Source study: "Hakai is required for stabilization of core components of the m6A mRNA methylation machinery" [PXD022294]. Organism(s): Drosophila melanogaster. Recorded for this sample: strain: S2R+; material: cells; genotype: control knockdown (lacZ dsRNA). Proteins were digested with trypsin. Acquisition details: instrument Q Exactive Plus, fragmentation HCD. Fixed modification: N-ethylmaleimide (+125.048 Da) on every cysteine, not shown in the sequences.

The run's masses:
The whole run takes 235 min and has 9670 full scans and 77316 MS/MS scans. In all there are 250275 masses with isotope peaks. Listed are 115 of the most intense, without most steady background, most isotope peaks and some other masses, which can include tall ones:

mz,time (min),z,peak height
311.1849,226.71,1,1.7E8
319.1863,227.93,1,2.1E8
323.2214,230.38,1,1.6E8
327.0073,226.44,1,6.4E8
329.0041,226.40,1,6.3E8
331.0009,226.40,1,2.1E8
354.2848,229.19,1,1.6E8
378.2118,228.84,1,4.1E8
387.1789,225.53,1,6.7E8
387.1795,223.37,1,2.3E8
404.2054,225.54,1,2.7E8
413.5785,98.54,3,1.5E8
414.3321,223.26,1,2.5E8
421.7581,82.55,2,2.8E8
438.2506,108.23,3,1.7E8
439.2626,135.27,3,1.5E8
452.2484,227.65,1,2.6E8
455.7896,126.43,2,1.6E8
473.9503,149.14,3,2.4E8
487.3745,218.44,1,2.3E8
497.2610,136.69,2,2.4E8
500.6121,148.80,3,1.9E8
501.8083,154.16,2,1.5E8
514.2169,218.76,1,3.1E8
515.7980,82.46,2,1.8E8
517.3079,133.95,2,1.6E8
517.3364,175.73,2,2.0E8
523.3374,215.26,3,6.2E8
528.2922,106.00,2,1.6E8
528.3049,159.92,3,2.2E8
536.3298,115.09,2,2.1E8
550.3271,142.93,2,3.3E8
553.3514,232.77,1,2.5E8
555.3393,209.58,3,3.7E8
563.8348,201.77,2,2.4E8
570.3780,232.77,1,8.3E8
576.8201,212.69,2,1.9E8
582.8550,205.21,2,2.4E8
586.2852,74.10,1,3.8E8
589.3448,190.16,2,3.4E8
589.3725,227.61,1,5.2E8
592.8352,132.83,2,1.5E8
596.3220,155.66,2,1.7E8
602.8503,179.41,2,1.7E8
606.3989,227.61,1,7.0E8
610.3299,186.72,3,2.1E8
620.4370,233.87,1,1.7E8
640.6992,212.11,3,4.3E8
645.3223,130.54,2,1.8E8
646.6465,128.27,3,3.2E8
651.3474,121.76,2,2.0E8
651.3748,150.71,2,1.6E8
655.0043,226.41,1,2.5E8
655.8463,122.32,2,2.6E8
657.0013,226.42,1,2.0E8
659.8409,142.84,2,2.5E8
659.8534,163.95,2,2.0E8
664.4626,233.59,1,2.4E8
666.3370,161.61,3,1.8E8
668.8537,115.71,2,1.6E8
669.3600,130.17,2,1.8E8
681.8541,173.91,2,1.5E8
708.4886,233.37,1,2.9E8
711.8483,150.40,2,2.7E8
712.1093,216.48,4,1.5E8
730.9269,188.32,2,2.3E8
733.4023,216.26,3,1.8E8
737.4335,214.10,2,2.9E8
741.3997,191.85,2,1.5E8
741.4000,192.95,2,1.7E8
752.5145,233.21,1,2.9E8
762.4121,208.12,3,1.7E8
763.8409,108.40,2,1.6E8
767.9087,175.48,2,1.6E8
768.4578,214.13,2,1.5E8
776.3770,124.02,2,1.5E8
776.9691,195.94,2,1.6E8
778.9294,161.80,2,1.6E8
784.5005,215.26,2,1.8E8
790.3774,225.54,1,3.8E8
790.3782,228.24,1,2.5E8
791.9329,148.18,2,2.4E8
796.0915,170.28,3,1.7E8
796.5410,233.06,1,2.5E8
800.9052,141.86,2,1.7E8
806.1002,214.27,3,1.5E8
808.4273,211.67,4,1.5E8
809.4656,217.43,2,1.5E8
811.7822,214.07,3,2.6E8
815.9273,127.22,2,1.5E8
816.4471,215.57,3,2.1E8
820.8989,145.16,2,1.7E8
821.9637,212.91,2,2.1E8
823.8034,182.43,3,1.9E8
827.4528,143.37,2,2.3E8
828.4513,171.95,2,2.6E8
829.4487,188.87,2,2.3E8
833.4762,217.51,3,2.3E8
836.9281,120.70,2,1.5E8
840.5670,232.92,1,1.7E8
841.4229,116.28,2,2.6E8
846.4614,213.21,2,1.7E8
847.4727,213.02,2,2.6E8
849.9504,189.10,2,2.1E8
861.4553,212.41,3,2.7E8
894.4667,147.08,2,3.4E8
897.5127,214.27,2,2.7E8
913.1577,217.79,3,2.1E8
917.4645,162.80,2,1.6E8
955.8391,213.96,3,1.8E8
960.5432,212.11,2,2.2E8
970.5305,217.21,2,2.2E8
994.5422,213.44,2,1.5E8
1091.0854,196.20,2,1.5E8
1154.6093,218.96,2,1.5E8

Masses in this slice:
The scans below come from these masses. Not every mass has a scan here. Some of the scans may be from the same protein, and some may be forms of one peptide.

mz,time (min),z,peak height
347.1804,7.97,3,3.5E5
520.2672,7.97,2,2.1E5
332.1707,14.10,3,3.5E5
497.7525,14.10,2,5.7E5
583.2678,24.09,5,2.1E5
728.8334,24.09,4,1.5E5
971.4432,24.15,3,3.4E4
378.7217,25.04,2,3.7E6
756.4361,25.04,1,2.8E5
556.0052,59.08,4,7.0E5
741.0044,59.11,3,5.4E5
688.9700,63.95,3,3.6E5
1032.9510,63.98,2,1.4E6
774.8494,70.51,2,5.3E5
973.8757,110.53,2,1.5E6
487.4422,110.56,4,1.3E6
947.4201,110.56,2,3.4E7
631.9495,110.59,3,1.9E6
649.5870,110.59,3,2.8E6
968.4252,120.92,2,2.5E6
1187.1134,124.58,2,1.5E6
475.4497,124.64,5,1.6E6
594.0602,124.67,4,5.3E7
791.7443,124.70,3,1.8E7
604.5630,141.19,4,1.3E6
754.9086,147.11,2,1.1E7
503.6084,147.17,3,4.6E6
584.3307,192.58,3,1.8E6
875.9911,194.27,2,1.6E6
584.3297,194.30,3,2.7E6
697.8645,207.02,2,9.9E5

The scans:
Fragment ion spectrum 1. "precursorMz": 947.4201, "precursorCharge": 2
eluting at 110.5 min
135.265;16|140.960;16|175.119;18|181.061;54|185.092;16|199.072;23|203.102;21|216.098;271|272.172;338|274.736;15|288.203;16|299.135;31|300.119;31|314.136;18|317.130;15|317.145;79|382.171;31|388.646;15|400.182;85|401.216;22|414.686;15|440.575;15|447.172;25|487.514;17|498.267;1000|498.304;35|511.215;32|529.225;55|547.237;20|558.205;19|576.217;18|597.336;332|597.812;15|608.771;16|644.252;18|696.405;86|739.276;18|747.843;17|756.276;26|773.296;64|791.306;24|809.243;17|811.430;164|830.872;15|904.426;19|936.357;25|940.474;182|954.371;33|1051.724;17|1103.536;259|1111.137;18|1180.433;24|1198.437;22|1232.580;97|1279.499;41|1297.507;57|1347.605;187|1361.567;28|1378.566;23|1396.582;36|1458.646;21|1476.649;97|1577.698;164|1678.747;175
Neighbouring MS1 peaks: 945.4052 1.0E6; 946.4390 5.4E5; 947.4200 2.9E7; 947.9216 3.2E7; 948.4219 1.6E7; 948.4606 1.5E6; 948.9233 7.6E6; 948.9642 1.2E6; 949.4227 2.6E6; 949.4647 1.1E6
Peak labels: y(1) 175.119; y(2) 272.172; y(3) 401.216; y(4) 498.267; y(5) 597.336; y(6) 696.405; y(7) 811.430; y(8) 940.474; y(9) 1103.536; y(10) 1232.580; y(11) 1347.605; y(12) 1476.649; y(13) 1577.698; y(14) 1678.747; b(2) 216.098; b(3) 317.145; b(5) 547.237; b(7) 791.306; b(8) 954.371; b(10) 1198.437; b(11) 1297.507; b(12) 1396.582; y(12)-H2O 1458.646; y(14)-H2O 2+ 830.872; b(2)-NH3 199.072; b(3)-H2O 299.135; b(3)-NH3 300.119; b(4)-H2O 400.182; b(5)-H2O 529.225; b(6)-H2O 644.252; b(7)-H2O 773.296; b(8)-H2O 936.357; b(10)-H2O 1180.433; b(11)-H2O 1279.499; b(12)-H2O 1378.566; internal-TT-H2O 185.092; internal-TT 203.102; internal-TTED 447.172
ID: SQTTEDEYEDVVPEPR
Assignment confidence: 0.99
Also possible: none in contention
Source protein: Uncharacterized protein, isoform C (Dmel\CG30122, E1JGL8)

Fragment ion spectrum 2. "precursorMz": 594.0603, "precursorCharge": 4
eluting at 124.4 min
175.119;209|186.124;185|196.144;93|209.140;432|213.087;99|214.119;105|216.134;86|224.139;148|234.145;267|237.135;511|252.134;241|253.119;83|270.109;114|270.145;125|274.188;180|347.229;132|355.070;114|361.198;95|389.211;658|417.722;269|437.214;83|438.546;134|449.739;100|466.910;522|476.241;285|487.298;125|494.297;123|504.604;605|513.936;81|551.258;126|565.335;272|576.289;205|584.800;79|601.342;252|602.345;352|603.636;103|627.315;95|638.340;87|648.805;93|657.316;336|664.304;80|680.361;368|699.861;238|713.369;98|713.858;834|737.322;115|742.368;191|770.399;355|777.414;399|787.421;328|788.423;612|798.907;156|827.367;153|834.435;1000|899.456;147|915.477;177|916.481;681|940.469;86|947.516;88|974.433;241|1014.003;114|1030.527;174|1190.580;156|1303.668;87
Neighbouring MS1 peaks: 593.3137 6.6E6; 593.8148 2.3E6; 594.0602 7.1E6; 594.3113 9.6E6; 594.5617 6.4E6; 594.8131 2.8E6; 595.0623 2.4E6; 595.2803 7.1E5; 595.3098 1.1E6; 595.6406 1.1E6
Peak labels: y(2) 234.145; y(3) 347.229; y(4) 494.297; y(5) 565.335; y(6) 680.361; y(7) 777.414; y(7) 2+ 389.211; y(8) 834.435; y(8) 2+ 417.722; y(9) 947.516; b(2) 237.135; b(4) 437.214; b(5) 551.258; b(7) 737.322; b(11) 2+ 657.316; b(11) 3+ 438.546; b(12) 2+ 713.858; b(12) 3+ 476.241; b(13) 2+ 770.399; b(13) 3+ 513.936; b(14) 2+ 798.907; b(16) 3+ 603.636; b(17) 2+ 940.469; b(17) 3+ 627.315; b(18) 2+ 1014.003; y(2)-H2O 216.134; b(11)-NH3 2+ 648.805; a(2) 209.140; internal-PD 213.087; internal-GPD 270.109
ID: HVAENADKRYELIGPDAFISK
Assignment confidence: 0.99
Also possible: none in contention
Source protein: Uncharacterized protein, isoform C (Dmel\CG30122, E1JGL8)

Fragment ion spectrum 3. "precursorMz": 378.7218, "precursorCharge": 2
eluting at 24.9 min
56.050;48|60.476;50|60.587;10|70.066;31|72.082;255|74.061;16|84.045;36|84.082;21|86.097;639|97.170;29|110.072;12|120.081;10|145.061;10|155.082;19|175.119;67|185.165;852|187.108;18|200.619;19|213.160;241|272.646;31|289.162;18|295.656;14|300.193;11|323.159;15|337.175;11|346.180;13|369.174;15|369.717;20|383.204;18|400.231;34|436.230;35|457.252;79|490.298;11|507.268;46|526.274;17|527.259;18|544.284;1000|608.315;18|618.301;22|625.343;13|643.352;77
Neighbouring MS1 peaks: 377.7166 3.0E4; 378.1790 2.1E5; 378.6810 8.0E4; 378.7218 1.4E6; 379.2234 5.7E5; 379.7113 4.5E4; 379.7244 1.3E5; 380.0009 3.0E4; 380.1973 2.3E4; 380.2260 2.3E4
Peak labels: y(1) 175.119; y(3) 400.231; y(4) 457.252; y(5) 544.284; y(5) 2+ 272.646; y(6) 643.352; b(2) 213.160; b(3) 300.193; y(3)-NH3 383.204; y(5)-H2O 526.274; y(5)-NH3 527.259; y(6)-H2O 625.343; a(2) 185.165; precursor-H2O 2+ 369.717; internal-SG 145.061; internal-GP 155.082; internal-VS 187.108; imm. P 70.066; imm. V 72.082; imm. Q-NH3 84.045; imm. L/I 86.097
ID: LVSGPQR
Assignment confidence: 0.99
Also possible: none in contention
Source protein: Uncharacterized protein, isoform C (Dmel\CG30122, E1JGL8)

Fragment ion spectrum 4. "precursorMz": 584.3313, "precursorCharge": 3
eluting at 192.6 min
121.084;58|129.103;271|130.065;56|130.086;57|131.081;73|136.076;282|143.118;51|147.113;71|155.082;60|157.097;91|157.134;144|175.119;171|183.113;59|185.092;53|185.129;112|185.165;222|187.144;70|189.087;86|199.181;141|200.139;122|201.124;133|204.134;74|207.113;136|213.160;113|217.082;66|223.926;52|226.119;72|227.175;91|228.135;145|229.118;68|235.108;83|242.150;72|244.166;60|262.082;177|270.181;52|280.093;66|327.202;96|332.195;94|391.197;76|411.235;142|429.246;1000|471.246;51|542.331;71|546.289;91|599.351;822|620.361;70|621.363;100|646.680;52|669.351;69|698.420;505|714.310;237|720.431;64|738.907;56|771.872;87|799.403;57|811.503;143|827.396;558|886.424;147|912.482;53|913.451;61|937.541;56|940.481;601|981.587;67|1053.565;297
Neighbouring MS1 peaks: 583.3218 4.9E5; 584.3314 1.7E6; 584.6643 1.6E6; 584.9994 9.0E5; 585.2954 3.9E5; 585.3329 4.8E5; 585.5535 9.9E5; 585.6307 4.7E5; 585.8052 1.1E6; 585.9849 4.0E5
Peak labels: y(1) 147.113; y(2) 204.134; y(4) 332.195; y(5) 429.246; y(6) 542.331; y(7) 599.351; y(8) 698.420; y(9) 811.503; b(5) 714.310; b(6) 827.396; b(7) 940.481; b(8) 1053.565; b(13) 2+ 738.907; y(1)-H2O 129.103; y(1)-NH3 130.086; a(6) 799.403; a(7) 912.482; internal-PG 155.082; internal-VG 157.097; internal-VI-CO 185.165; internal-IL-CO 199.181; internal-EV-CO 201.124; internal-VI 213.160; internal-PGA 226.119; internal-IL 227.175; internal-EV 229.118; internal-LVG 270.181
ID: KECEVILLVGLPGAGK
Assignment confidence: 0.99
Also possible: none in contention
Source protein: Uncharacterized protein, isoform C (Dmel\CG30122, E1JGL8)

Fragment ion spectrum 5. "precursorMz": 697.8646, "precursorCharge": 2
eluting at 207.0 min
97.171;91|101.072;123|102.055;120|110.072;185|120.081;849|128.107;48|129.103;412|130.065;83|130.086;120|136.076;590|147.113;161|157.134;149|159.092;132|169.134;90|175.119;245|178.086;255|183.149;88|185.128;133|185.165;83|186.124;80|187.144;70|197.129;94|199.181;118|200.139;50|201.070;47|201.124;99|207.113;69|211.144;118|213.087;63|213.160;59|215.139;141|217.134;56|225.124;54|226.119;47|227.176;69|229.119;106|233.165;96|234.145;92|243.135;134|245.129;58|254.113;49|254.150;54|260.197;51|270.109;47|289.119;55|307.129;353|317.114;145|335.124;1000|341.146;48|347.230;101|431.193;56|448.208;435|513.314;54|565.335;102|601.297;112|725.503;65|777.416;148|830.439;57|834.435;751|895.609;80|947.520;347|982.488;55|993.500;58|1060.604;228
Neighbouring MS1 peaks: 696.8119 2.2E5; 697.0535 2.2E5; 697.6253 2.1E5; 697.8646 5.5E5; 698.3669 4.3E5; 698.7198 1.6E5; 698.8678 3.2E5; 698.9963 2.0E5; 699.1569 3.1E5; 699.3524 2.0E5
Relative to scan 2, the neutral mass is about 978.50 Da lighter. Shared peaks include that scan's y(2), y(3), y(5), y(7), y(8) and y(9).
Peak labels: y(1) 147.113; y(2) 234.145; y(3) 347.230; y(5) 565.335; y(7) 777.416; y(8) 834.435; y(9) 947.520; y(10) 1060.604; b(2) 335.124; b(3) 448.208; y(1)-H2O 129.103; y(1)-NH3 130.086; b(2)-H2O 317.114; a(1) 178.086; a(2) 307.129; internal-LI-CO 199.181; internal-IS 201.124; internal-PD 213.087; internal-EL-CO 215.139; internal-EL-H2O 225.124; internal-LI 227.176; internal-EL 243.135; internal-GPD 270.109; internal-GPDA 341.146; internal-PDAF 431.193; imm. E 102.055; imm. F 120.081; imm. Y 136.076
ID: (ac)-YELIGPDAFISK
Assignment confidence: 0.85
Also possible: something unlisted - 0.15
Source protein: Uncharacterized protein, isoform C (Dmel\CG30122, E1JGL8)

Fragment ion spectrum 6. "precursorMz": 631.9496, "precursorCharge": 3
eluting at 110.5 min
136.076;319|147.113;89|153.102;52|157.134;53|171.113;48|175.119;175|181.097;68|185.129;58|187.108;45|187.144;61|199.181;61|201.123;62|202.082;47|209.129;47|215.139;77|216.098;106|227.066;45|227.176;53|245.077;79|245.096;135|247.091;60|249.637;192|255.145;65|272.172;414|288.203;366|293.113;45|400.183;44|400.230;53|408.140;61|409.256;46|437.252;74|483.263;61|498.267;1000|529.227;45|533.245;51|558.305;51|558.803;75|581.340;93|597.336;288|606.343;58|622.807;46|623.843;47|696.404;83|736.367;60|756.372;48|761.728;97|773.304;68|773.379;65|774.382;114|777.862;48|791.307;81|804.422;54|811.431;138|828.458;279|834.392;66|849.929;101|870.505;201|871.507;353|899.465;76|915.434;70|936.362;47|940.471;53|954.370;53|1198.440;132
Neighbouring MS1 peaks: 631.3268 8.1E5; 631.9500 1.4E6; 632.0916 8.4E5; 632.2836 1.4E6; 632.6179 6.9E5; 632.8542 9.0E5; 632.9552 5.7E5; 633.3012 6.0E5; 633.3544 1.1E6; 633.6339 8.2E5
The same neutral mass as scan 1, at another charge and at about the same time. Shared peaks include scan 1's b(10), y(1), y(2), y(4), y(5), y(6), y(7) and y(8).
Peak labels: y(1) 175.119; y(2) 272.172; y(4) 498.267; y(4) 2+ 249.637; y(5) 597.336; y(6) 696.404; y(7) 811.431; y(8) 940.471; b(2) 216.098; b(7) 791.307; b(8) 954.370; b(10) 1198.440; y(2)-NH3 255.145; b(4)-H2O 400.183; b(5)-H2O 529.227; b(8)-H2O 936.362; internal-ED-H2O 227.066; internal-ED 245.077; internal-EY 293.113; internal-DEY 408.140; imm. Y 136.076
ID: SQTTEDEYEDVVPEPR
Assignment confidence: 0.99
Also possible: none in contention
Source protein: Uncharacterized protein, isoform C (Dmel\CG30122, E1JGL8)

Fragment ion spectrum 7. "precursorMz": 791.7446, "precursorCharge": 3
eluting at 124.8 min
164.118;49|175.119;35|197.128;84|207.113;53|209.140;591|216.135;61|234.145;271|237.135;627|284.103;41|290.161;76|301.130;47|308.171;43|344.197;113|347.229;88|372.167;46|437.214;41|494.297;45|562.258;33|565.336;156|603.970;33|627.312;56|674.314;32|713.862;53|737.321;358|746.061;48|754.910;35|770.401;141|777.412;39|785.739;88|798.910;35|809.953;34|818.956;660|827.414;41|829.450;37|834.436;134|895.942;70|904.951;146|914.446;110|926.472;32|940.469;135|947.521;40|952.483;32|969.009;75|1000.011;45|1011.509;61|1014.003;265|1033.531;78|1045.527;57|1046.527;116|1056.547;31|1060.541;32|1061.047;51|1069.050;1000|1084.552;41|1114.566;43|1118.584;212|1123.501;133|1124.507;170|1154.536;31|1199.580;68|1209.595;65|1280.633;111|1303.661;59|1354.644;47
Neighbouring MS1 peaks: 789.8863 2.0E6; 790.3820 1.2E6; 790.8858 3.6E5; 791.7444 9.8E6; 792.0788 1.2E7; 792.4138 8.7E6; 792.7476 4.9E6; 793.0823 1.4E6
The same neutral mass as scan 2, in a different charge state and at about the same time. The peaks in common include scan 2's b(18) 2+, y(2), y(3), y(4), y(5), y(7), y(8) and y(9).
Peak labels: y(2) 234.145; y(3) 347.229; y(4) 494.297; y(5) 565.336; y(7) 777.412; y(8) 834.436; y(9) 947.521; y(13) 2+ 754.910; y(14) 2+ 818.956; y(17) 2+ 969.009; y(18) 2+ 1033.531; y(19) 2+ 1069.050; y(20) 2+ 1118.584; y(20) 3+ 746.061; b(2) 237.135; b(3) 308.171; b(4) 437.214; b(7) 737.321; b(12) 2+ 713.862; b(13) 2+ 770.401; b(14) 2+ 798.910; b(16) 2+ 904.951; b(17) 2+ 940.469; b(18) 2+ 1014.003; y(2)-H2O 216.135; y(14)-H2O 2+ 809.953; y(19)-NH3 2+ 1060.541; b(3)-H2O 290.161; b(16)-H2O 2+ 895.942; a(2) 209.140; precursor-H2O 3+ 785.739; y(19)-NH3 2+ isotope 1061.047
ID: HVAENADKRYELIGPDAFISK
Assignment confidence: 0.99
Also possible: none in contention
Source protein: Uncharacterized protein, isoform C (Dmel\CG30122, E1JGL8)

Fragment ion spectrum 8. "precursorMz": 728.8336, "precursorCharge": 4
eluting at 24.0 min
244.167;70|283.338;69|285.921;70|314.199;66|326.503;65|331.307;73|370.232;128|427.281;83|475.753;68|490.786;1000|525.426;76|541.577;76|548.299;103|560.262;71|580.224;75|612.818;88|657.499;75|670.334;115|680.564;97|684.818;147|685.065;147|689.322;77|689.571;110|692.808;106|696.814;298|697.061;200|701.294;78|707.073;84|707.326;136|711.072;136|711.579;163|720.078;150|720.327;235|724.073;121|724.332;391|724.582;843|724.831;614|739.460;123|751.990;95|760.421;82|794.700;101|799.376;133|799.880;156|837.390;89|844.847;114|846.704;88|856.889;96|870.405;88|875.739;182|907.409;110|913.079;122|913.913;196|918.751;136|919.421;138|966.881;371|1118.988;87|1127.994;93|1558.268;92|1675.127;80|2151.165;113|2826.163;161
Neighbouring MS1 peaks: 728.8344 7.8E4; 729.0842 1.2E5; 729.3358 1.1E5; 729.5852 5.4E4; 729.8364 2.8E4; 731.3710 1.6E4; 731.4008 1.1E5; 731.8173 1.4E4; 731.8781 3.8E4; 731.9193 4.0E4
Peak labels: y(2) 244.167; y(6) 739.460; y(6) 2+ 370.232; y(9) 2+ 490.786; y(10) 2+ 548.299; y(11) 2+ 612.818; y(12) 2+ 670.334; y(14) 2+ 799.376; y(15) 2+ 856.889; y(16) 2+ 913.913; y(21) 3+ 794.700; y(22) 3+ 837.390; y(23) 3+ 875.739; y(24) 3+ 918.751; y(25) 4+ 711.072; b(15) 2+ 844.847; b(17) 2+ 966.881; y(20)-NH3 2+ 1118.988; precursor-H2O 4+ 724.332; precursor-NH3 4+ 724.582; precursor-NH3 4+ isotope 724.831; y(14) 2+ isotope 799.880
ID: ASEDKKPSENNDEEDEDGPSPNKRPK
Assignment confidence: 0.99
Also possible: none in contention
Source protein: Uncharacterized protein, isoform C (Dmel\CG30122, E1JGL8)

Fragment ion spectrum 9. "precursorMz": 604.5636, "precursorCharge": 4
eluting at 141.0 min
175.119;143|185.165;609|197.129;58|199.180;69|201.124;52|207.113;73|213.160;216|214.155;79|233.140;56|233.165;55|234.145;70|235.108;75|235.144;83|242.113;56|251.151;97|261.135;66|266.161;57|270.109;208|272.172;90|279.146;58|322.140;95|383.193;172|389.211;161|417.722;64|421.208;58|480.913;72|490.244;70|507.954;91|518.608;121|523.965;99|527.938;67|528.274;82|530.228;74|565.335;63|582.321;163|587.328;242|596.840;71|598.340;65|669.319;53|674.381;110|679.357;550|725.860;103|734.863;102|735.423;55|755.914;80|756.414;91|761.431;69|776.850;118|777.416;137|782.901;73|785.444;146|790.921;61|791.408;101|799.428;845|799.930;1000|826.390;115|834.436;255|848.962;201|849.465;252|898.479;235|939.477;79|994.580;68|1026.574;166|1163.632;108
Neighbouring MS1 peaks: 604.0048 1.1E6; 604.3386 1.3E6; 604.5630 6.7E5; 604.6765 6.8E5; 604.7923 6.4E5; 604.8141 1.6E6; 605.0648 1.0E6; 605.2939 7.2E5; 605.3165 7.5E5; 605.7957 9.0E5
Peak labels: y(2) 234.145; y(5) 565.335; y(7) 777.416; y(7) 2+ 389.211; y(8) 834.436; y(8) 2+ 417.722; b(2) 279.146; b(12) 2+ 734.863; b(12) 3+ 490.244; b(13) 2+ 791.408; b(13) 3+ 527.938; b(2)-H2O 261.135; b(11)-H2O 2+ 669.319; b(12)-H2O 2+ 725.860; a(2) 251.151; b(13) 3+ isotope 528.274
ID: (ac)-HVAENADKRYELIGPDAFISK
Assignment confidence: 0.35
Also possible: something unlisted - 0.65
Source protein: Uncharacterized protein, isoform C (Dmel\CG30122, E1JGL8), if the peptide is right

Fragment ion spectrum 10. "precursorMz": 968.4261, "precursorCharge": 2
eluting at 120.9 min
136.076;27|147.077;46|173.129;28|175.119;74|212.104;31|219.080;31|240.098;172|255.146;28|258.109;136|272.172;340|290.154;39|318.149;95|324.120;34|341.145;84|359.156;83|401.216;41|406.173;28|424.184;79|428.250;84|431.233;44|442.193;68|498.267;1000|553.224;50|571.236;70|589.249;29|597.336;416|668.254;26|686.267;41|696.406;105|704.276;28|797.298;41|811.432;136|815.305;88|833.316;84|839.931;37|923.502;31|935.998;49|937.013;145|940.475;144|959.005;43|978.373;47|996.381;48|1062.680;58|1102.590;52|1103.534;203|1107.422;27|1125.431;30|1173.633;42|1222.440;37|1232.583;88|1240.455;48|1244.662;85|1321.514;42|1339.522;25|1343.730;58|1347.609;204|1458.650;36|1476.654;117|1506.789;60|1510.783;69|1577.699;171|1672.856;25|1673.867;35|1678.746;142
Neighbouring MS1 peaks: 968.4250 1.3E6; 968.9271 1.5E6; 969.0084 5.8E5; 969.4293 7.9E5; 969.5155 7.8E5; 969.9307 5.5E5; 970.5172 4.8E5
Compared with scan 6, this peptide measures about 42.01 Da heavier. Shared peaks include scan 6's y(1), y(2), y(4), y(5), y(6), y(7) and y(8). Shifted by that mass: scan 6's b(2) to 258.109, b(7) to 833.316, b(8) to 996.381, b(10) to 1240.455.
Peak labels: y(1) 175.119; y(2) 272.172; y(3) 401.216; y(4) 498.267; y(5) 597.336; y(6) 696.406; y(7) 811.432; y(8) 940.475; y(9) 1103.534; y(10) 1232.583; y(11) 1347.609; y(12) 1476.654; y(13) 1577.699; y(14) 1678.746; b(2) 258.109; b(3) 359.156; b(5) 589.249; b(6) 704.276; b(7) 833.316; b(8) 996.381; b(9) 1125.431; b(10) 1240.455; b(11) 1339.522; y(2)-NH3 255.146; y(12)-H2O 1458.650; b(2)-H2O 240.098; b(3)-H2O 341.145; b(4)-H2O 442.193; b(5)-H2O 571.236; b(6)-H2O 686.267; b(7)-H2O 815.305; b(8)-H2O 978.373; b(9)-H2O 1107.422; b(10)-H2O 1222.440; b(11)-H2O 1321.514; imm. Y 136.076
ID: (ac)-SQTTEDEYEDVVPEPR
Assignment confidence: 0.80
Also possible: something unlisted - 0.20
Source protein: Uncharacterized protein, isoform C (Dmel\CG30122, E1JGL8), if the peptide is right

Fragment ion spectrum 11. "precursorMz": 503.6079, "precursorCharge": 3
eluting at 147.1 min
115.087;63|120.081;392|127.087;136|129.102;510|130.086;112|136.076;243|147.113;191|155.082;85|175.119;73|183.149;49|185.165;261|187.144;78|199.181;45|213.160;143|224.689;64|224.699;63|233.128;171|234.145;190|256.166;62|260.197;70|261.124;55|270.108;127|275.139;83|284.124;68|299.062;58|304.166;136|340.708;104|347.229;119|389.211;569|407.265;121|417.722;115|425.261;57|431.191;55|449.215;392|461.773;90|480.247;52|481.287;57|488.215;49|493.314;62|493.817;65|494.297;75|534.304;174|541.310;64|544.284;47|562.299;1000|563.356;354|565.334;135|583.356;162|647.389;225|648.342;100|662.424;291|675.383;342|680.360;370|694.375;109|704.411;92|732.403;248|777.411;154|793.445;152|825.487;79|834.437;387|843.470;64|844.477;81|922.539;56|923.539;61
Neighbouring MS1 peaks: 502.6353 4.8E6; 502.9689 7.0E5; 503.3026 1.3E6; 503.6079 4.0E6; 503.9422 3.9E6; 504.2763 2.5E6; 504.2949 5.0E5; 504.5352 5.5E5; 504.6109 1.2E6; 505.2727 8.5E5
Relative to scan 7, this peptide measures about 864.41 Da lighter. The peaks in common include that scan's y(2), y(3), y(4), y(5), y(7) and y(8).
Peak labels: y(1) 147.113; y(2) 234.145; y(3) 347.229; y(4) 494.297; y(5) 565.334; y(6) 680.360; y(7) 777.411; y(7) 2+ 389.211; y(8) 834.437; y(8) 2+ 417.722; b(3) 449.215; b(4) 562.299; b(5) 675.383; b(6) 732.403; y(1)-H2O 129.102; y(1)-NH3 130.086; b(4)-H2O 544.284; a(4) 534.304; a(5) 647.389; a(6) 704.411; internal-GP-CO 127.087; internal-GP 155.082; internal-GPD 270.108; internal-PDA 284.124; internal-PDAF 431.191; imm. F 120.081; imm. Y 136.076
ID: RYELIGPDAFISK
Assignment confidence: 0.99
Also possible: none in contention
Source protein: Uncharacterized protein, isoform C (Dmel\CG30122, E1JGL8)
Another precursor seems to contribute: VKLNQPYVGVFLK (3+, m/z 502.30): y(2) 260.197; y(3) 407.265; y(5) 563.356; b(5) 583.356; y(6) 662.424; y(7) 825.487; b(7) 843.470; y(8) 922.539

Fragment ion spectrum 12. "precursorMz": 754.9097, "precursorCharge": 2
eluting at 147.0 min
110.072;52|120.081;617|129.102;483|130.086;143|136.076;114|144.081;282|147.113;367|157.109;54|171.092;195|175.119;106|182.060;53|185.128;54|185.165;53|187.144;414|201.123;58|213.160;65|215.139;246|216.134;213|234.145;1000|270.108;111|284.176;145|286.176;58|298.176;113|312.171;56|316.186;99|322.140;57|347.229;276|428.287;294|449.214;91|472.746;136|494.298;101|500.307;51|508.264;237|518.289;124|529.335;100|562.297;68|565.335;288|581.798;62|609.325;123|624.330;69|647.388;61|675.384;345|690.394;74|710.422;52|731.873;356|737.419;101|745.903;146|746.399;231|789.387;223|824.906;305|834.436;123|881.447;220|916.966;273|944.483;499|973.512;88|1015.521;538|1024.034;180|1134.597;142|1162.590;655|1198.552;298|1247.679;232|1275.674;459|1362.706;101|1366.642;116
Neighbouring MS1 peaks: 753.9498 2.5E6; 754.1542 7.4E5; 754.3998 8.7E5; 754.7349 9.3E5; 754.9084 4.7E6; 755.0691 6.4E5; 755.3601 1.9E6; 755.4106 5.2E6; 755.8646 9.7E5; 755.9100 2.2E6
Same neutral mass as scan 11, in a different charge state and at about the same time. Recurring here: scan 11's b(4), b(5), y(1), y(2), y(3), y(4), y(5) and y(8).
Peak labels: y(1) 147.113; y(2) 234.145; y(3) 347.229; y(4) 494.298; y(5) 565.335; y(8) 834.436; b(3) 449.214; b(4) 562.297; b(5) 675.384; b(8) 944.483; b(8) 2+ 472.746; b(9) 1015.521; b(9) 2+ 508.264; b(10) 1162.590; b(10) 2+ 581.798; b(11) 1275.674; b(12) 1362.706; y(1)-H2O 129.102; y(1)-NH3 130.086; y(2)-H2O 216.134; a(5) 647.388; a(10) 1134.597; a(11) 1247.679; precursor-H2O 2+ 745.903; precursor-NH3 2+ 746.399; internal-IS 201.123; internal-GPD 270.108; imm. F 120.081; imm. Y 136.076
ID: RYELIGPDAFISK
Assignment confidence: 0.99
Also possible: none in contention
Source protein: Uncharacterized protein, isoform C (Dmel\CG30122, E1JGL8)

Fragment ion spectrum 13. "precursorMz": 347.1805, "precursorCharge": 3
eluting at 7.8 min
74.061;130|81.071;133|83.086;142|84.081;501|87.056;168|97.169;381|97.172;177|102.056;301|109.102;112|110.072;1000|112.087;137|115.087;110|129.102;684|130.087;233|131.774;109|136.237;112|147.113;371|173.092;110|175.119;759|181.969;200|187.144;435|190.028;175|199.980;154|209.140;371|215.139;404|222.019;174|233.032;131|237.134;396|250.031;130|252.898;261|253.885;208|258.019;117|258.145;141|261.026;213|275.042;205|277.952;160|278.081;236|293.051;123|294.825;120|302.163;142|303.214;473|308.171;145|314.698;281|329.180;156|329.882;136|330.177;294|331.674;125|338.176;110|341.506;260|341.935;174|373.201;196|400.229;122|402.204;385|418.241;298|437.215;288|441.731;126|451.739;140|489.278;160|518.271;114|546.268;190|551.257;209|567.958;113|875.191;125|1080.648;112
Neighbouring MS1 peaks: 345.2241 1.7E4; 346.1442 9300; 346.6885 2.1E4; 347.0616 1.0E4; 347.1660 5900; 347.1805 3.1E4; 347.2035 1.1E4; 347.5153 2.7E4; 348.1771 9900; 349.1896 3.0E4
Against scan 7, this peptide measures about 1333.69 Da lighter. Shared peaks include that scan's b(2), b(3) and b(4). Shifted by that mass, divided by the ion's charge: scan 7's y(17) 2+ to 302.163 (y(5) 2+ here), y(19) 2+ to 402.204 (y(7) 2+ here), y(20) 2+ to 451.739 (y(8) 2+ here).
Peak labels: y(1) 175.119; y(2) 303.214; y(3) 418.241; y(4) 489.278; y(5) 2+ 302.163; y(7) 2+ 402.204; y(8) 2+ 451.739; b(2) 237.134; b(3) 308.171; b(4) 437.215; b(5) 551.257; y(3)-H2O 400.229; a(2) 209.140; precursor-NH3 3+ 341.506; imm. K-NH3 84.081; imm. N 87.056; imm. E 102.056; imm. H 110.072; imm. R-NH3 112.087
ID: HVAENADKR
Assignment confidence: 0.99
Also possible: none in contention
Source protein: Uncharacterized protein, isoform C (Dmel\CG30122, E1JGL8)

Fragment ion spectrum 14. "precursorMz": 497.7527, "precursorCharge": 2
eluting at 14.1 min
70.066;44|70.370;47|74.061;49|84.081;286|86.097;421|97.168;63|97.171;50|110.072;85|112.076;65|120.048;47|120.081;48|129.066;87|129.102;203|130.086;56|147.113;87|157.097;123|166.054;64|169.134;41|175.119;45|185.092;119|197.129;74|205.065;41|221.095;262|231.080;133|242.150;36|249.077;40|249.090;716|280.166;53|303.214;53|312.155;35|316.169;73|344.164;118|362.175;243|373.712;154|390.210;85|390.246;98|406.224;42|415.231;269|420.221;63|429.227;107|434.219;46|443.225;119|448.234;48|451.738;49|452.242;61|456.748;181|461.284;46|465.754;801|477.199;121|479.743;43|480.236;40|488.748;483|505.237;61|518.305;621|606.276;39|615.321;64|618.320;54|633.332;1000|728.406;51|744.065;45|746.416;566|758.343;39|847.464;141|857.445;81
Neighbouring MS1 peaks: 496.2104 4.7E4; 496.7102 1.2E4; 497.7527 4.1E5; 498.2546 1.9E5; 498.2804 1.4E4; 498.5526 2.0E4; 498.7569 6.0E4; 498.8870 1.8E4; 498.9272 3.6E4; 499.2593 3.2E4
Peak labels: y(1) 147.113; y(2) 303.214; y(3) 390.246; y(4) 461.284; y(5) 518.305; y(6) 633.332; y(7) 746.416; y(7) 2+ 373.712; y(8) 847.464; b(2) 249.090; b(3) 362.175; b(4) 477.199; y(1)-H2O 129.102; y(1)-NH3 130.086; y(6)-H2O 615.321; y(7)-H2O 728.406; y(8)-H2O 2+ 415.231; b(2)-CH4SO 185.092; b(2)-H2O 231.080; b(3)-H2O 344.164; a(1) 120.048; a(2) 221.095; precursor-CH4SO 2+ 465.754; precursor-H2O 2+ 488.748; internal-GA 129.066; imm. T 74.061; imm. K-NH3 84.081; imm. L/I 86.097
ID: M(ox)TIDGASRK
Assignment confidence: 0.99
Also possible: none in contention
Source protein: Uncharacterized protein, isoform C (Dmel\CG30122, E1JGL8)

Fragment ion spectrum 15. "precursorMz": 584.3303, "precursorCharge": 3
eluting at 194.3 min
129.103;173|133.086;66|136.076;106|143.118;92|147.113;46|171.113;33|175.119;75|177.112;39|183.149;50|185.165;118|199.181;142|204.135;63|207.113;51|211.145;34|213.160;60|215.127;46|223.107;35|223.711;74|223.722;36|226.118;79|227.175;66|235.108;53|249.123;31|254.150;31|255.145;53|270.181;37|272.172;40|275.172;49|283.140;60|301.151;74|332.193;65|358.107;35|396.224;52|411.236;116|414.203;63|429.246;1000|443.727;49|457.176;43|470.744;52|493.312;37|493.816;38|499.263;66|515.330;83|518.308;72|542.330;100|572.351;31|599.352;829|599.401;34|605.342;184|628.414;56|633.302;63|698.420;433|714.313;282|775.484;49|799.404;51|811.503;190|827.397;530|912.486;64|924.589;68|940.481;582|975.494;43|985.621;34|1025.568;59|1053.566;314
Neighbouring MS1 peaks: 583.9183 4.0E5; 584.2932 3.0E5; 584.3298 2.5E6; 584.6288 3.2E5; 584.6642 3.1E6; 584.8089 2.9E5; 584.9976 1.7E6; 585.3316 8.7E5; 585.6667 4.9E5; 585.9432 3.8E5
Same precursor as scan 4, but 2 min later. Recurring here: scan 4's y(1), y(2), y(4), y(5), y(6), y(7), y(8) and y(9).
Peak labels: y(1) 147.113; y(2) 204.135; y(3) 275.172; y(4) 332.193; y(5) 429.246; y(5) 2+ 215.127; y(6) 542.330; y(7) 599.352; y(8) 698.420; y(9) 811.503; y(10) 924.589; b(5) 714.313; b(6) 827.397; b(6) 2+ 414.203; b(7) 940.481; b(7) 2+ 470.744; b(8) 1053.566; y(1)-H2O 129.103; a(6) 799.404; a(7) 912.486; a(8) 1025.568; internal-GL-CO 143.118; internal-GL 171.113; internal-LP-CO 183.149; internal-VI-CO 185.165; internal-IL-CO 199.181; internal-LP 211.145; internal-VI 213.160; internal-PGA 226.118; internal-IL 227.175; internal-LVG 270.181; internal-PGAG 283.140; internal-EC 358.107; internal-CEV 457.176
ID: KECEVILLVGLPGAGK
Assignment confidence: 0.99
Also possible: none in contention
Source protein: Uncharacterized protein, isoform C (Dmel\CG30122, E1JGL8)

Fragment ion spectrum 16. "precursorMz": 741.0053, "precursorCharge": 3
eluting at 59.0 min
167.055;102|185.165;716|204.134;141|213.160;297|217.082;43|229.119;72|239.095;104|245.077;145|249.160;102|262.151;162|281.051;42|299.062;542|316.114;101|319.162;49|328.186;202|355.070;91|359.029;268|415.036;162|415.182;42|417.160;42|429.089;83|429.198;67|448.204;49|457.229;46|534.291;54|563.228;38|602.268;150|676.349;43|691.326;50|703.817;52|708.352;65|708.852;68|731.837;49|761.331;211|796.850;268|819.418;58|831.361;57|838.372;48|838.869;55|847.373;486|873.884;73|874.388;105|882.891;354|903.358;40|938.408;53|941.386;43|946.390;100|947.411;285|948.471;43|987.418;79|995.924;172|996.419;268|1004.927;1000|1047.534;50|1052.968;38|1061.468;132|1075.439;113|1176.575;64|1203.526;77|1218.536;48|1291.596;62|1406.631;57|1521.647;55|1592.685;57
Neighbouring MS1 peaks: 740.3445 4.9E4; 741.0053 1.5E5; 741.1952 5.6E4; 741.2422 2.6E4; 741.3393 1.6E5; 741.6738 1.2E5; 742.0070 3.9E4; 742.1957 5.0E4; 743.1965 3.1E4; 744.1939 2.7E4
Peak labels: y(2) 204.134; y(3) 319.162; y(4) 448.204; y(5) 563.228; y(6) 691.326; y(7) 819.418; y(8) 948.471; y(9) 1047.534; y(10) 1176.575; y(11) 1291.596; y(12) 1406.631; y(12) 2+ 703.817; y(13) 1521.647; y(13) 2+ 761.331; y(14) 1592.685; y(14) 2+ 796.850; y(15) 2+ 847.373; y(16) 2+ 882.891; y(17) 2+ 947.411; y(18) 2+ 1004.927; y(19) 2+ 1061.468; b(2) 213.160; b(3) 328.186; b(4) 457.229; y(15)-H2O 2+ 838.372; y(16)-H2O 2+ 873.884; y(17)-H2O 2+ 938.408; y(18)-H2O 2+ 995.924; y(18)-NH3 2+ 996.419; a(2) 185.165; internal-DE-CO 217.082; internal-LD 229.119; internal-DE 245.077; internal-DEA 316.114; internal-DEAT 417.160; internal-LDEA 429.198; y(15)-H2O 2+ isotope 838.869; y(16)-H2O 2+ isotope 874.388
ID: VLDEATADDDEVEKKDEDGK
Assignment confidence: 0.99
Also possible: none in contention
Source protein: Uncharacterized protein, isoform C (Dmel\CG30122, E1JGL8)

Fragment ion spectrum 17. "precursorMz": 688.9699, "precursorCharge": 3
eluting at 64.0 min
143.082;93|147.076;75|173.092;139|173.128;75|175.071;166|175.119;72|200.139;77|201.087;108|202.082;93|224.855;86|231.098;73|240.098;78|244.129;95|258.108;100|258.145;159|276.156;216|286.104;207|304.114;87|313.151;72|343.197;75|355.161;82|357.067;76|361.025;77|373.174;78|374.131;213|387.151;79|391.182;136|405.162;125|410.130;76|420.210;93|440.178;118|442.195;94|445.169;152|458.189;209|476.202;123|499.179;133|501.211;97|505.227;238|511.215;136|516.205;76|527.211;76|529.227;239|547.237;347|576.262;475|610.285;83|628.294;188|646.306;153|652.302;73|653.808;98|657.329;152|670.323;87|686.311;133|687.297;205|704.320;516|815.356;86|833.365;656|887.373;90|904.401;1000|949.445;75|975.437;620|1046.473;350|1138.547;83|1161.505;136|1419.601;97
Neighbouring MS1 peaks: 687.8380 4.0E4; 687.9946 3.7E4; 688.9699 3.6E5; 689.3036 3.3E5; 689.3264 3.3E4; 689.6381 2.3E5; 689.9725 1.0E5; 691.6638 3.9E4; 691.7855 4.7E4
Peak labels: y(2) 276.156; y(3) 391.182; y(4) 505.227; y(5) 576.262; y(6) 704.320; y(7) 833.365; y(9) 975.437; y(10) 1046.473; y(14) 1419.601; b(2) 175.071; b(3) 304.114; b(4) 405.162; b(5) 476.202; b(6) 547.237; b(7) 646.306; b(10) 904.401; b(13) 1161.505; y(2)-H2O 258.145; y(3)-H2O 373.174; y(6)-H2O 686.311; y(6)-NH3 687.297; y(7)-H2O 815.356; b(3)-H2O 286.104; b(4)-H2O 387.151; b(5)-H2O 458.189; b(6)-H2O 529.227; b(7)-H2O 628.294; b(10)-NH3 887.373; a(2) 147.076; internal-AA 143.082; internal-TA 173.092; internal-AE 201.087; internal-SN 202.082; internal-ET 231.098; internal-EQ-H2O 240.098; internal-TAA 244.129; internal-EQ 258.108; internal-TAAV 343.197; internal-SNGD 374.131
ID: SSETAAVSNGDAAAEQANDEK
Assignment confidence: 0.99
Also possible: none in contention
Source protein: Uncharacterized protein, isoform C (Dmel\CG30122, E1JGL8)

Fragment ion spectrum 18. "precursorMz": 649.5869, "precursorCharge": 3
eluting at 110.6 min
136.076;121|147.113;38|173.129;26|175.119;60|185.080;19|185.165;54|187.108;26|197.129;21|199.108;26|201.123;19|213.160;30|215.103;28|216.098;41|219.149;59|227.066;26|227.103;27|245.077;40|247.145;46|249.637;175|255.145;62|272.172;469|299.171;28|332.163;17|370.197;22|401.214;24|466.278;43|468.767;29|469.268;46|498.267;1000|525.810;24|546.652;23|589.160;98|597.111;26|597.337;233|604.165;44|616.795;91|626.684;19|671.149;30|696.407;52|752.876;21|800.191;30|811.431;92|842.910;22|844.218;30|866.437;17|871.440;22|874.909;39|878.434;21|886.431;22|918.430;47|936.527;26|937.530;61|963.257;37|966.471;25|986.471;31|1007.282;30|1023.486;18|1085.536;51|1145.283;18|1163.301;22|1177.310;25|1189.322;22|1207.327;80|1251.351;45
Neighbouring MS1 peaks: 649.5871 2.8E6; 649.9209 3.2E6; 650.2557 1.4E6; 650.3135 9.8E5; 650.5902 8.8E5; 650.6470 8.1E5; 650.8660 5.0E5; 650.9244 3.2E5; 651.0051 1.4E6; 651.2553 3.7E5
Against scan 6, this peptide measures about 52.91 Da heavier. Shared peaks include scan 6's b(2), y(1), y(2), y(4), y(4) 2+, y(5), y(6) and y(7). Shifted by that mass: that scan's b(7) to 844.218, b(8) to 1007.282, b(10) to 1251.351.
Peak labels: y(1) 175.119; y(2) 272.172; y(3) 401.214; y(4) 498.267; y(4) 2+ 249.637; y(5) 597.337; y(5) 2+ 299.171; y(6) 696.407; y(7) 811.431; y(10) 2+ 616.795; b(2) 216.098; b(7) 844.218; b(8) 1007.282; b(10) 1251.351; y(2)-NH3 255.145; y(9)-H2O 1085.536; internal-DV-CO 187.108; internal-VP 197.129; internal-PE-CO 199.108; internal-DV 215.103; internal-DE-H2O 227.066; internal-PE 227.103; internal-DE 245.077; imm. Y 136.076
ID: SQTTEDEYEDVVPEPR and an iron(III) ion in place of three protons (+52.911 Da), position not fixed by the fragments
Assignment confidence: 0.90
Also possible: none in contention
Source protein: Uncharacterized protein, isoform C (Dmel\CG30122, E1JGL8)

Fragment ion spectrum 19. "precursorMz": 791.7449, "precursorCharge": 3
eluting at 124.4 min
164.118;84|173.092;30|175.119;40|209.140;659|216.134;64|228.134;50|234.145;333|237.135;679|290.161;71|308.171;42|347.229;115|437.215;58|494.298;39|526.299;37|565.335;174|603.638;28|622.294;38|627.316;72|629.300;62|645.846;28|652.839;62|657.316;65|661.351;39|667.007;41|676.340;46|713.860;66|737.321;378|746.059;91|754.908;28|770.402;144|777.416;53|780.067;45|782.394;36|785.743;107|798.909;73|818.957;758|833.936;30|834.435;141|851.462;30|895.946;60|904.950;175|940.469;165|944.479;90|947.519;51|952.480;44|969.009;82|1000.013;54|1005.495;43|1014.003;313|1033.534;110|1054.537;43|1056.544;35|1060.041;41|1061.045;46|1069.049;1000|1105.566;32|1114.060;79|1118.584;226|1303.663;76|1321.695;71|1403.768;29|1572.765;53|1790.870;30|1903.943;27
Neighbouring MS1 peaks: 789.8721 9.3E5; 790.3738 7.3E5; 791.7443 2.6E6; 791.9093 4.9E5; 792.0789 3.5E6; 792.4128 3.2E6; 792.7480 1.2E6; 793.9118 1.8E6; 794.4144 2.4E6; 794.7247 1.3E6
Same neutral mass as scan 2, at another charge and at about the same time. Shared peaks include that scan's b(18) 2+, y(2), y(3), y(4), y(5), y(7), y(8) and y(9).
Peak labels: y(2) 234.145; y(3) 347.229; y(4) 494.298; y(5) 565.335; y(7) 777.416; y(8) 834.435; y(9) 947.519; y(13) 2+ 754.908; y(14) 2+ 818.957; y(17) 2+ 969.009; y(18) 2+ 1033.534; y(19) 2+ 1069.049; y(20) 2+ 1118.584; y(20) 3+ 746.059; b(2) 237.135; b(3) 308.171; b(4) 437.215; b(6) 622.294; b(7) 737.321; b(11) 2+ 657.316; b(12) 2+ 713.860; b(13) 2+ 770.402; b(14) 2+ 798.909; b(16) 2+ 904.950; b(17) 2+ 940.469; b(18) 2+ 1014.003; b(20) 2+ 1114.060; y(2)-H2O 216.134; y(19)-H2O 2+ 1060.041; b(3)-H2O 290.161; b(16)-H2O 1790.870; b(16)-H2O 2+ 895.946; b(18)-NH3 2+ 1005.495; a(2) 209.140; precursor-H2O 3+ 785.743
ID: HVAENADKRYELIGPDAFISK
Assignment confidence: 0.99
Also possible: none in contention
Source protein: Uncharacterized protein, isoform C (Dmel\CG30122, E1JGL8)

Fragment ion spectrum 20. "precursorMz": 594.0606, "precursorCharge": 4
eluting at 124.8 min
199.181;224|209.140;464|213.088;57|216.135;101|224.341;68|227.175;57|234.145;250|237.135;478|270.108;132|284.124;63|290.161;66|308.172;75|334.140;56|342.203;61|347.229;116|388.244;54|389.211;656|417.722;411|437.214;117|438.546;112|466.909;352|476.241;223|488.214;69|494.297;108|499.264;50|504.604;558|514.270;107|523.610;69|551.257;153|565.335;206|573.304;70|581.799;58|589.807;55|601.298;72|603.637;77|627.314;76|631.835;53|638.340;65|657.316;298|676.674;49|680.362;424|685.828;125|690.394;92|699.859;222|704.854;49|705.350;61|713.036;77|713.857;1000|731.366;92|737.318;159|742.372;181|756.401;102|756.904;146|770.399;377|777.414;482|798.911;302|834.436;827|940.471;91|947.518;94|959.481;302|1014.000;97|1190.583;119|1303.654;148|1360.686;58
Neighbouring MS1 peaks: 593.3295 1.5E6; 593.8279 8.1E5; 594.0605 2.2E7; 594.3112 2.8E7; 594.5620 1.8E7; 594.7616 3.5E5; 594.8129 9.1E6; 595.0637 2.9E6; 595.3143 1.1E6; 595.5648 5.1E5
Same neutral mass as scan 19, at another charge and at about the same time. Recurring here: that scan's b(18) 2+, y(2), y(3), y(4), y(5), y(7), y(8) and y(9).
Peak labels: y(2) 234.145; y(3) 347.229; y(4) 494.297; y(5) 565.335; y(6) 680.362; y(7) 777.414; y(7) 2+ 389.211; y(8) 834.436; y(8) 2+ 417.722; y(9) 947.518; y(19) 3+ 713.036; b(2) 237.135; b(3) 308.172; b(4) 437.214; b(5) 551.257; b(7) 737.318; b(11) 2+ 657.316; b(11) 3+ 438.546; b(12) 2+ 713.857; b(12) 3+ 476.241; b(13) 2+ 770.399; b(14) 2+ 798.911; b(16) 3+ 603.637; b(17) 2+ 940.471; b(17) 3+ 627.314; b(18) 2+ 1014.000; y(2)-H2O 216.135; b(3)-H2O 290.161; b(12)-H2O 2+ 704.854; b(12)-NH3 2+ 705.350; a(2) 209.140; precursor-NH3 4+ 589.807; internal-LI-CO 199.181; internal-PD 213.088; internal-LI 227.175; internal-GPD 270.108; internal-PDA 284.124; internal-DAF 334.140
ID: HVAENADKRYELIGPDAFISK
Assignment confidence: 0.99
Also possible: none in contention
Source protein: Uncharacterized protein, isoform C (Dmel\CG30122, E1JGL8)

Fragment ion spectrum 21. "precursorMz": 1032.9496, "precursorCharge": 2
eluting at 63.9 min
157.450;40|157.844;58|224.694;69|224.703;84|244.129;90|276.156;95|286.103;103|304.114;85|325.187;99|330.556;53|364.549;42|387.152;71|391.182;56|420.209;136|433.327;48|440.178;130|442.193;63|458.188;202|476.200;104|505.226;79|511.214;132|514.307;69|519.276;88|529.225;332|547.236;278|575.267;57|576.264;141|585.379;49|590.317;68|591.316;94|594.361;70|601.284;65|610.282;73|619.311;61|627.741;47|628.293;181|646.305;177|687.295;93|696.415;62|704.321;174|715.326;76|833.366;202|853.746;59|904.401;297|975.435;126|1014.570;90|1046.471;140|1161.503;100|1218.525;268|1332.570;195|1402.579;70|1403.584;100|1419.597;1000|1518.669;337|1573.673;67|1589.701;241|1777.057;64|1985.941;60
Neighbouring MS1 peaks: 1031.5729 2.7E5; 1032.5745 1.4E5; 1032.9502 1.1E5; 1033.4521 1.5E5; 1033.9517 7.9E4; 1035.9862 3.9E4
Same neutral mass as scan 17, at another charge and at about the same time. The peaks in common include scan 17's y(3), y(4), y(5), y(6), y(7), y(9), y(10) and y(14).
Peak labels: y(2) 276.156; y(3) 391.182; y(4) 505.226; y(5) 576.264; y(6) 704.321; y(7) 833.366; y(9) 975.435; y(10) 1046.471; y(12) 1218.525; y(13) 1332.570; y(14) 1419.597; y(15) 1518.669; y(16) 1589.701; b(3) 304.114; b(5) 476.200; b(6) 547.236; b(7) 646.305; b(10) 904.401; b(13) 1161.503; y(6)-NH3 687.295; y(14)-NH3 1402.579; b(3)-H2O 286.103; b(4)-H2O 387.152; b(5)-H2O 458.188; b(6)-H2O 529.225; b(7)-H2O 628.293; b(8)-H2O 715.326; internal-TAA 244.129; y(14)-NH3 isotope 1403.584
ID: SSETAAVSNGDAAAEQANDEK
Assignment confidence: 0.99
Also possible: none in contention
Source protein: Uncharacterized protein, isoform C (Dmel\CG30122, E1JGL8)

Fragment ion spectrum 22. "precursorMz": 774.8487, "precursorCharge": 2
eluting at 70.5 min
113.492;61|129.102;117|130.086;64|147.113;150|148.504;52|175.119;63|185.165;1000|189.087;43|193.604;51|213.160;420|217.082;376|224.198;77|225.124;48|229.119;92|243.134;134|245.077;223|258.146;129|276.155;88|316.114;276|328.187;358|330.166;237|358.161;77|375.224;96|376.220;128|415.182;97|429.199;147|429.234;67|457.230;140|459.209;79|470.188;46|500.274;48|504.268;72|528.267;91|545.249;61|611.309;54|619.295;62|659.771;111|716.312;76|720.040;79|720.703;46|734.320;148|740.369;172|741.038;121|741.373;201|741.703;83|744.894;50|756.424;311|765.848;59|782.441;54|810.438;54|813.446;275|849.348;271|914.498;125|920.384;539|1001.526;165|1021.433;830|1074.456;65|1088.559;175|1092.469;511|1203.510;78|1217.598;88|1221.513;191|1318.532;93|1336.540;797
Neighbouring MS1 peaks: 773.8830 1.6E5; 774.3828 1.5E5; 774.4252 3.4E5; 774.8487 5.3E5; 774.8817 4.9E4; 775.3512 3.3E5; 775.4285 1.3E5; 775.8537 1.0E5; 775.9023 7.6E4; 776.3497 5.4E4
Relative to scan 16, the neutral mass is about 672.31 Da lighter. The peaks in common include scan 16's b(2), b(3) and b(4). Shifted by that mass: scan 16's y(8) to 276.155 (y(2) here), y(9) to 375.224 (y(3) here), y(10) to 504.268 (y(4) here), y(11) to 619.295 (y(5) here), y(12) to 734.320 (y(6) here).
Peak labels: y(1) 147.113; y(2) 276.155; y(3) 375.224; y(4) 504.268; y(5) 619.295; y(6) 734.320; y(7) 849.348; y(8) 920.384; y(9) 1021.433; y(10) 1092.469; y(11) 1221.513; y(12) 1336.540; b(2) 213.160; b(3) 328.187; b(4) 457.230; b(5) 528.267; y(1)-H2O 129.102; y(1)-NH3 130.086; y(2)-H2O 258.146; y(6)-H2O 716.312; y(10)-H2O 1074.456; y(11)-H2O 1203.510; y(12)-H2O 1318.532; y(12)-H2O 2+ 659.771; b(6)-H2O 611.309; a(2) 185.165; a(4) 429.234; a(5) 500.274; precursor-H2O 2+ 765.848; internal-DE-CO 217.082; internal-LD 229.119; internal-DE 245.077; internal-DEA 316.114; internal-LDE 358.161; internal-LDEA 429.199
ID: VLDEATADDDEVEK
Assignment confidence: 0.99
Also possible: none in contention
Source protein: Uncharacterized protein, isoform C (Dmel\CG30122, E1JGL8)

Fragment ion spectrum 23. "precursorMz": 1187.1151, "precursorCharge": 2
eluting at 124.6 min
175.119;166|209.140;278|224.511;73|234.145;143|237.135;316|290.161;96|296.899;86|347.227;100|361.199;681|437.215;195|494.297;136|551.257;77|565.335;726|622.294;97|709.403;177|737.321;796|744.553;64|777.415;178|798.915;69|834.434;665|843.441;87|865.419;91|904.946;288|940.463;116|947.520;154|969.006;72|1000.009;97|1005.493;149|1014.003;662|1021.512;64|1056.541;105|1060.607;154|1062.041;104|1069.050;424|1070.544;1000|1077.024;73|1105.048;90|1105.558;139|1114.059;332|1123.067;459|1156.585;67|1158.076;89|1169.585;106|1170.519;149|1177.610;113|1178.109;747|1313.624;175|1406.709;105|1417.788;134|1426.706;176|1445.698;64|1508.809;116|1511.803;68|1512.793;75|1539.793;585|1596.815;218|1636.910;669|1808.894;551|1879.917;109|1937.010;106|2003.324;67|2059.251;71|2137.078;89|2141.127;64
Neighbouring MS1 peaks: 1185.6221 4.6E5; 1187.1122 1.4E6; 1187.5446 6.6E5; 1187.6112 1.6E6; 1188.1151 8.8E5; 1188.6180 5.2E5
Same neutral mass as scan 20, at another charge and at about the same time. The peaks in common include scan 20's b(18) 2+, y(2), y(3), y(4), y(5), y(7), y(8) and y(9).
Peak labels: y(2) 234.145; y(3) 347.227; y(4) 494.297; y(5) 565.335; y(7) 777.415; y(8) 834.434; y(9) 947.520; y(10) 1060.607; y(13) 1508.809; y(14) 1636.910; y(17) 1937.010; y(17) 2+ 969.006; y(19) 2137.078; y(19) 2+ 1069.050; b(2) 237.135; b(4) 437.215; b(5) 551.257; b(6) 622.294; b(7) 737.321; b(8) 865.419; b(9) 1021.512; b(11) 1313.624; b(12) 1426.706; b(13) 1539.793; b(14) 1596.815; b(14) 2+ 798.915; b(16) 1808.894; b(16) 2+ 904.946; b(17) 1879.917; b(17) 2+ 940.463; b(18) 2+ 1014.003; b(19) 2+ 1070.544; b(20) 2+ 1114.059; b(3)-H2O 290.161; b(18)-NH3 2+ 1005.493; b(19)-NH3 2+ 1062.041; b(20)-H2O 2+ 1105.048; b(20)-NH3 2+ 1105.558; a(2) 209.140; a(13) 1511.803; precursor-H2O 2+ 1178.109
ID: HVAENADKRYELIGPDAFISK
Assignment confidence: 0.99
Also possible: none in contention
Source protein: Uncharacterized protein, isoform C (Dmel\CG30122, E1JGL8)

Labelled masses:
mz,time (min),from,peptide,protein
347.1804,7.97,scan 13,HVAENADKR,"Uncharacterized protein, isoform C (E1JGL8)"
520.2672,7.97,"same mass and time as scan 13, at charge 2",HVAENADKR,"Uncharacterized protein, isoform C (E1JGL8)"
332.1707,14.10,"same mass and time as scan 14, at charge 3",M(ox)TIDGASRK,"Uncharacterized protein, isoform C (E1JGL8)"
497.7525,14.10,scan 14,M(ox)TIDGASRK,"Uncharacterized protein, isoform C (E1JGL8)"
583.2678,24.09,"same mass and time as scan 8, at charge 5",ASEDKKPSENNDEEDEDGPSPNKRPK,"Uncharacterized protein, isoform C (E1JGL8)"
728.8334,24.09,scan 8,ASEDKKPSENNDEEDEDGPSPNKRPK,"Uncharacterized protein, isoform C (E1JGL8)"
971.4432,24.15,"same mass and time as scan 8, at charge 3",ASEDKKPSENNDEEDEDGPSPNKRPK,"Uncharacterized protein, isoform C (E1JGL8)"
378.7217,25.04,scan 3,LVSGPQR,"Uncharacterized protein, isoform C (E1JGL8)"
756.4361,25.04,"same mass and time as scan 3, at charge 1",LVSGPQR,"Uncharacterized protein, isoform C (E1JGL8)"
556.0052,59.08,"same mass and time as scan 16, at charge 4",VLDEATADDDEVEKKDEDGK,"Uncharacterized protein, isoform C (E1JGL8)"
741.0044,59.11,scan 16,VLDEATADDDEVEKKDEDGK,"Uncharacterized protein, isoform C (E1JGL8)"
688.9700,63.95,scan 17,SSETAAVSNGDAAAEQANDEK,"Uncharacterized protein, isoform C (E1JGL8)"
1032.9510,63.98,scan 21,SSETAAVSNGDAAAEQANDEK,"Uncharacterized protein, isoform C (E1JGL8)"
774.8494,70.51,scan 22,VLDEATADDDEVEK,"Uncharacterized protein, isoform C (E1JGL8)"
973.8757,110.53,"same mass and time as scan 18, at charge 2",SQTTEDEYEDVVPEPR + an iron(III) ion in place of three protons (+52.911 Da) (site open),"Uncharacterized protein, isoform C (E1JGL8)"
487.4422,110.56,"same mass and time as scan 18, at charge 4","SQTTEDEYEDVVPEPR plus an iron(III) ion in place of three protons (+52.911 Da), site not determined","Uncharacterized protein, isoform C (E1JGL8)"
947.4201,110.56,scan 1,SQTTEDEYEDVVPEPR,"Uncharacterized protein, isoform C (E1JGL8)"
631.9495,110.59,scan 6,SQTTEDEYEDVVPEPR,"Uncharacterized protein, isoform C (E1JGL8)"
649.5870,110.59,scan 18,"SQTTEDEYEDVVPEPR and an iron(III) ion in place of three protons (+52.911 Da), position not fixed by the fragments","Uncharacterized protein, isoform C (E1JGL8)"
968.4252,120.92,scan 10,(ac)-SQTTEDEYEDVVPEPR (uncertain),"Uncharacterized protein, isoform C (E1JGL8), if the peptide is right"
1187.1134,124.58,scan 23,HVAENADKRYELIGPDAFISK,"Uncharacterized protein, isoform C (E1JGL8)"
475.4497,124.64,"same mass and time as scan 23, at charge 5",HVAENADKRYELIGPDAFISK,"Uncharacterized protein, isoform C (E1JGL8)"
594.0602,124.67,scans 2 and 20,HVAENADKRYELIGPDAFISK,"Uncharacterized protein, isoform C (E1JGL8)"
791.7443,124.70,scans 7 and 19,HVAENADKRYELIGPDAFISK,"Uncharacterized protein, isoform C (E1JGL8)"
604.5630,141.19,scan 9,(ac)-HVAENADKRYELIGPDAFISK (only a guess),"Uncharacterized protein, isoform C (E1JGL8), if the peptide is right"
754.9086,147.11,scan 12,RYELIGPDAFISK,"Uncharacterized protein, isoform C (E1JGL8)"
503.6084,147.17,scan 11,RYELIGPDAFISK,"Uncharacterized protein, isoform C (E1JGL8)"
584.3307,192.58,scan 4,KECEVILLVGLPGAGK,"Uncharacterized protein, isoform C (E1JGL8)"
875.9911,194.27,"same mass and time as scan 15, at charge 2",KECEVILLVGLPGAGK,"Uncharacterized protein, isoform C (E1JGL8)"
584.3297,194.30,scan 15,KECEVILLVGLPGAGK,"Uncharacterized protein, isoform C (E1JGL8)"
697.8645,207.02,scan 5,(ac)-YELIGPDAFISK,"Uncharacterized protein, isoform C (E1JGL8)"

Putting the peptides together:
- Scans 1, 2, 3, 4, 5, 6, 7, 8, 11, 12, 13, 14, 15, 16, 17, 18, 19, 20, 21, 22 and 23: 12 peptides of Uncharacterized protein, isoform C (Dmel\CG30122, E1JGL8). These scans cover residues 517-536, 596-642, 659-674, 694-700, 705-720 and 727-756 of its 1272 residues. Scans 9 and 10 may belong here too.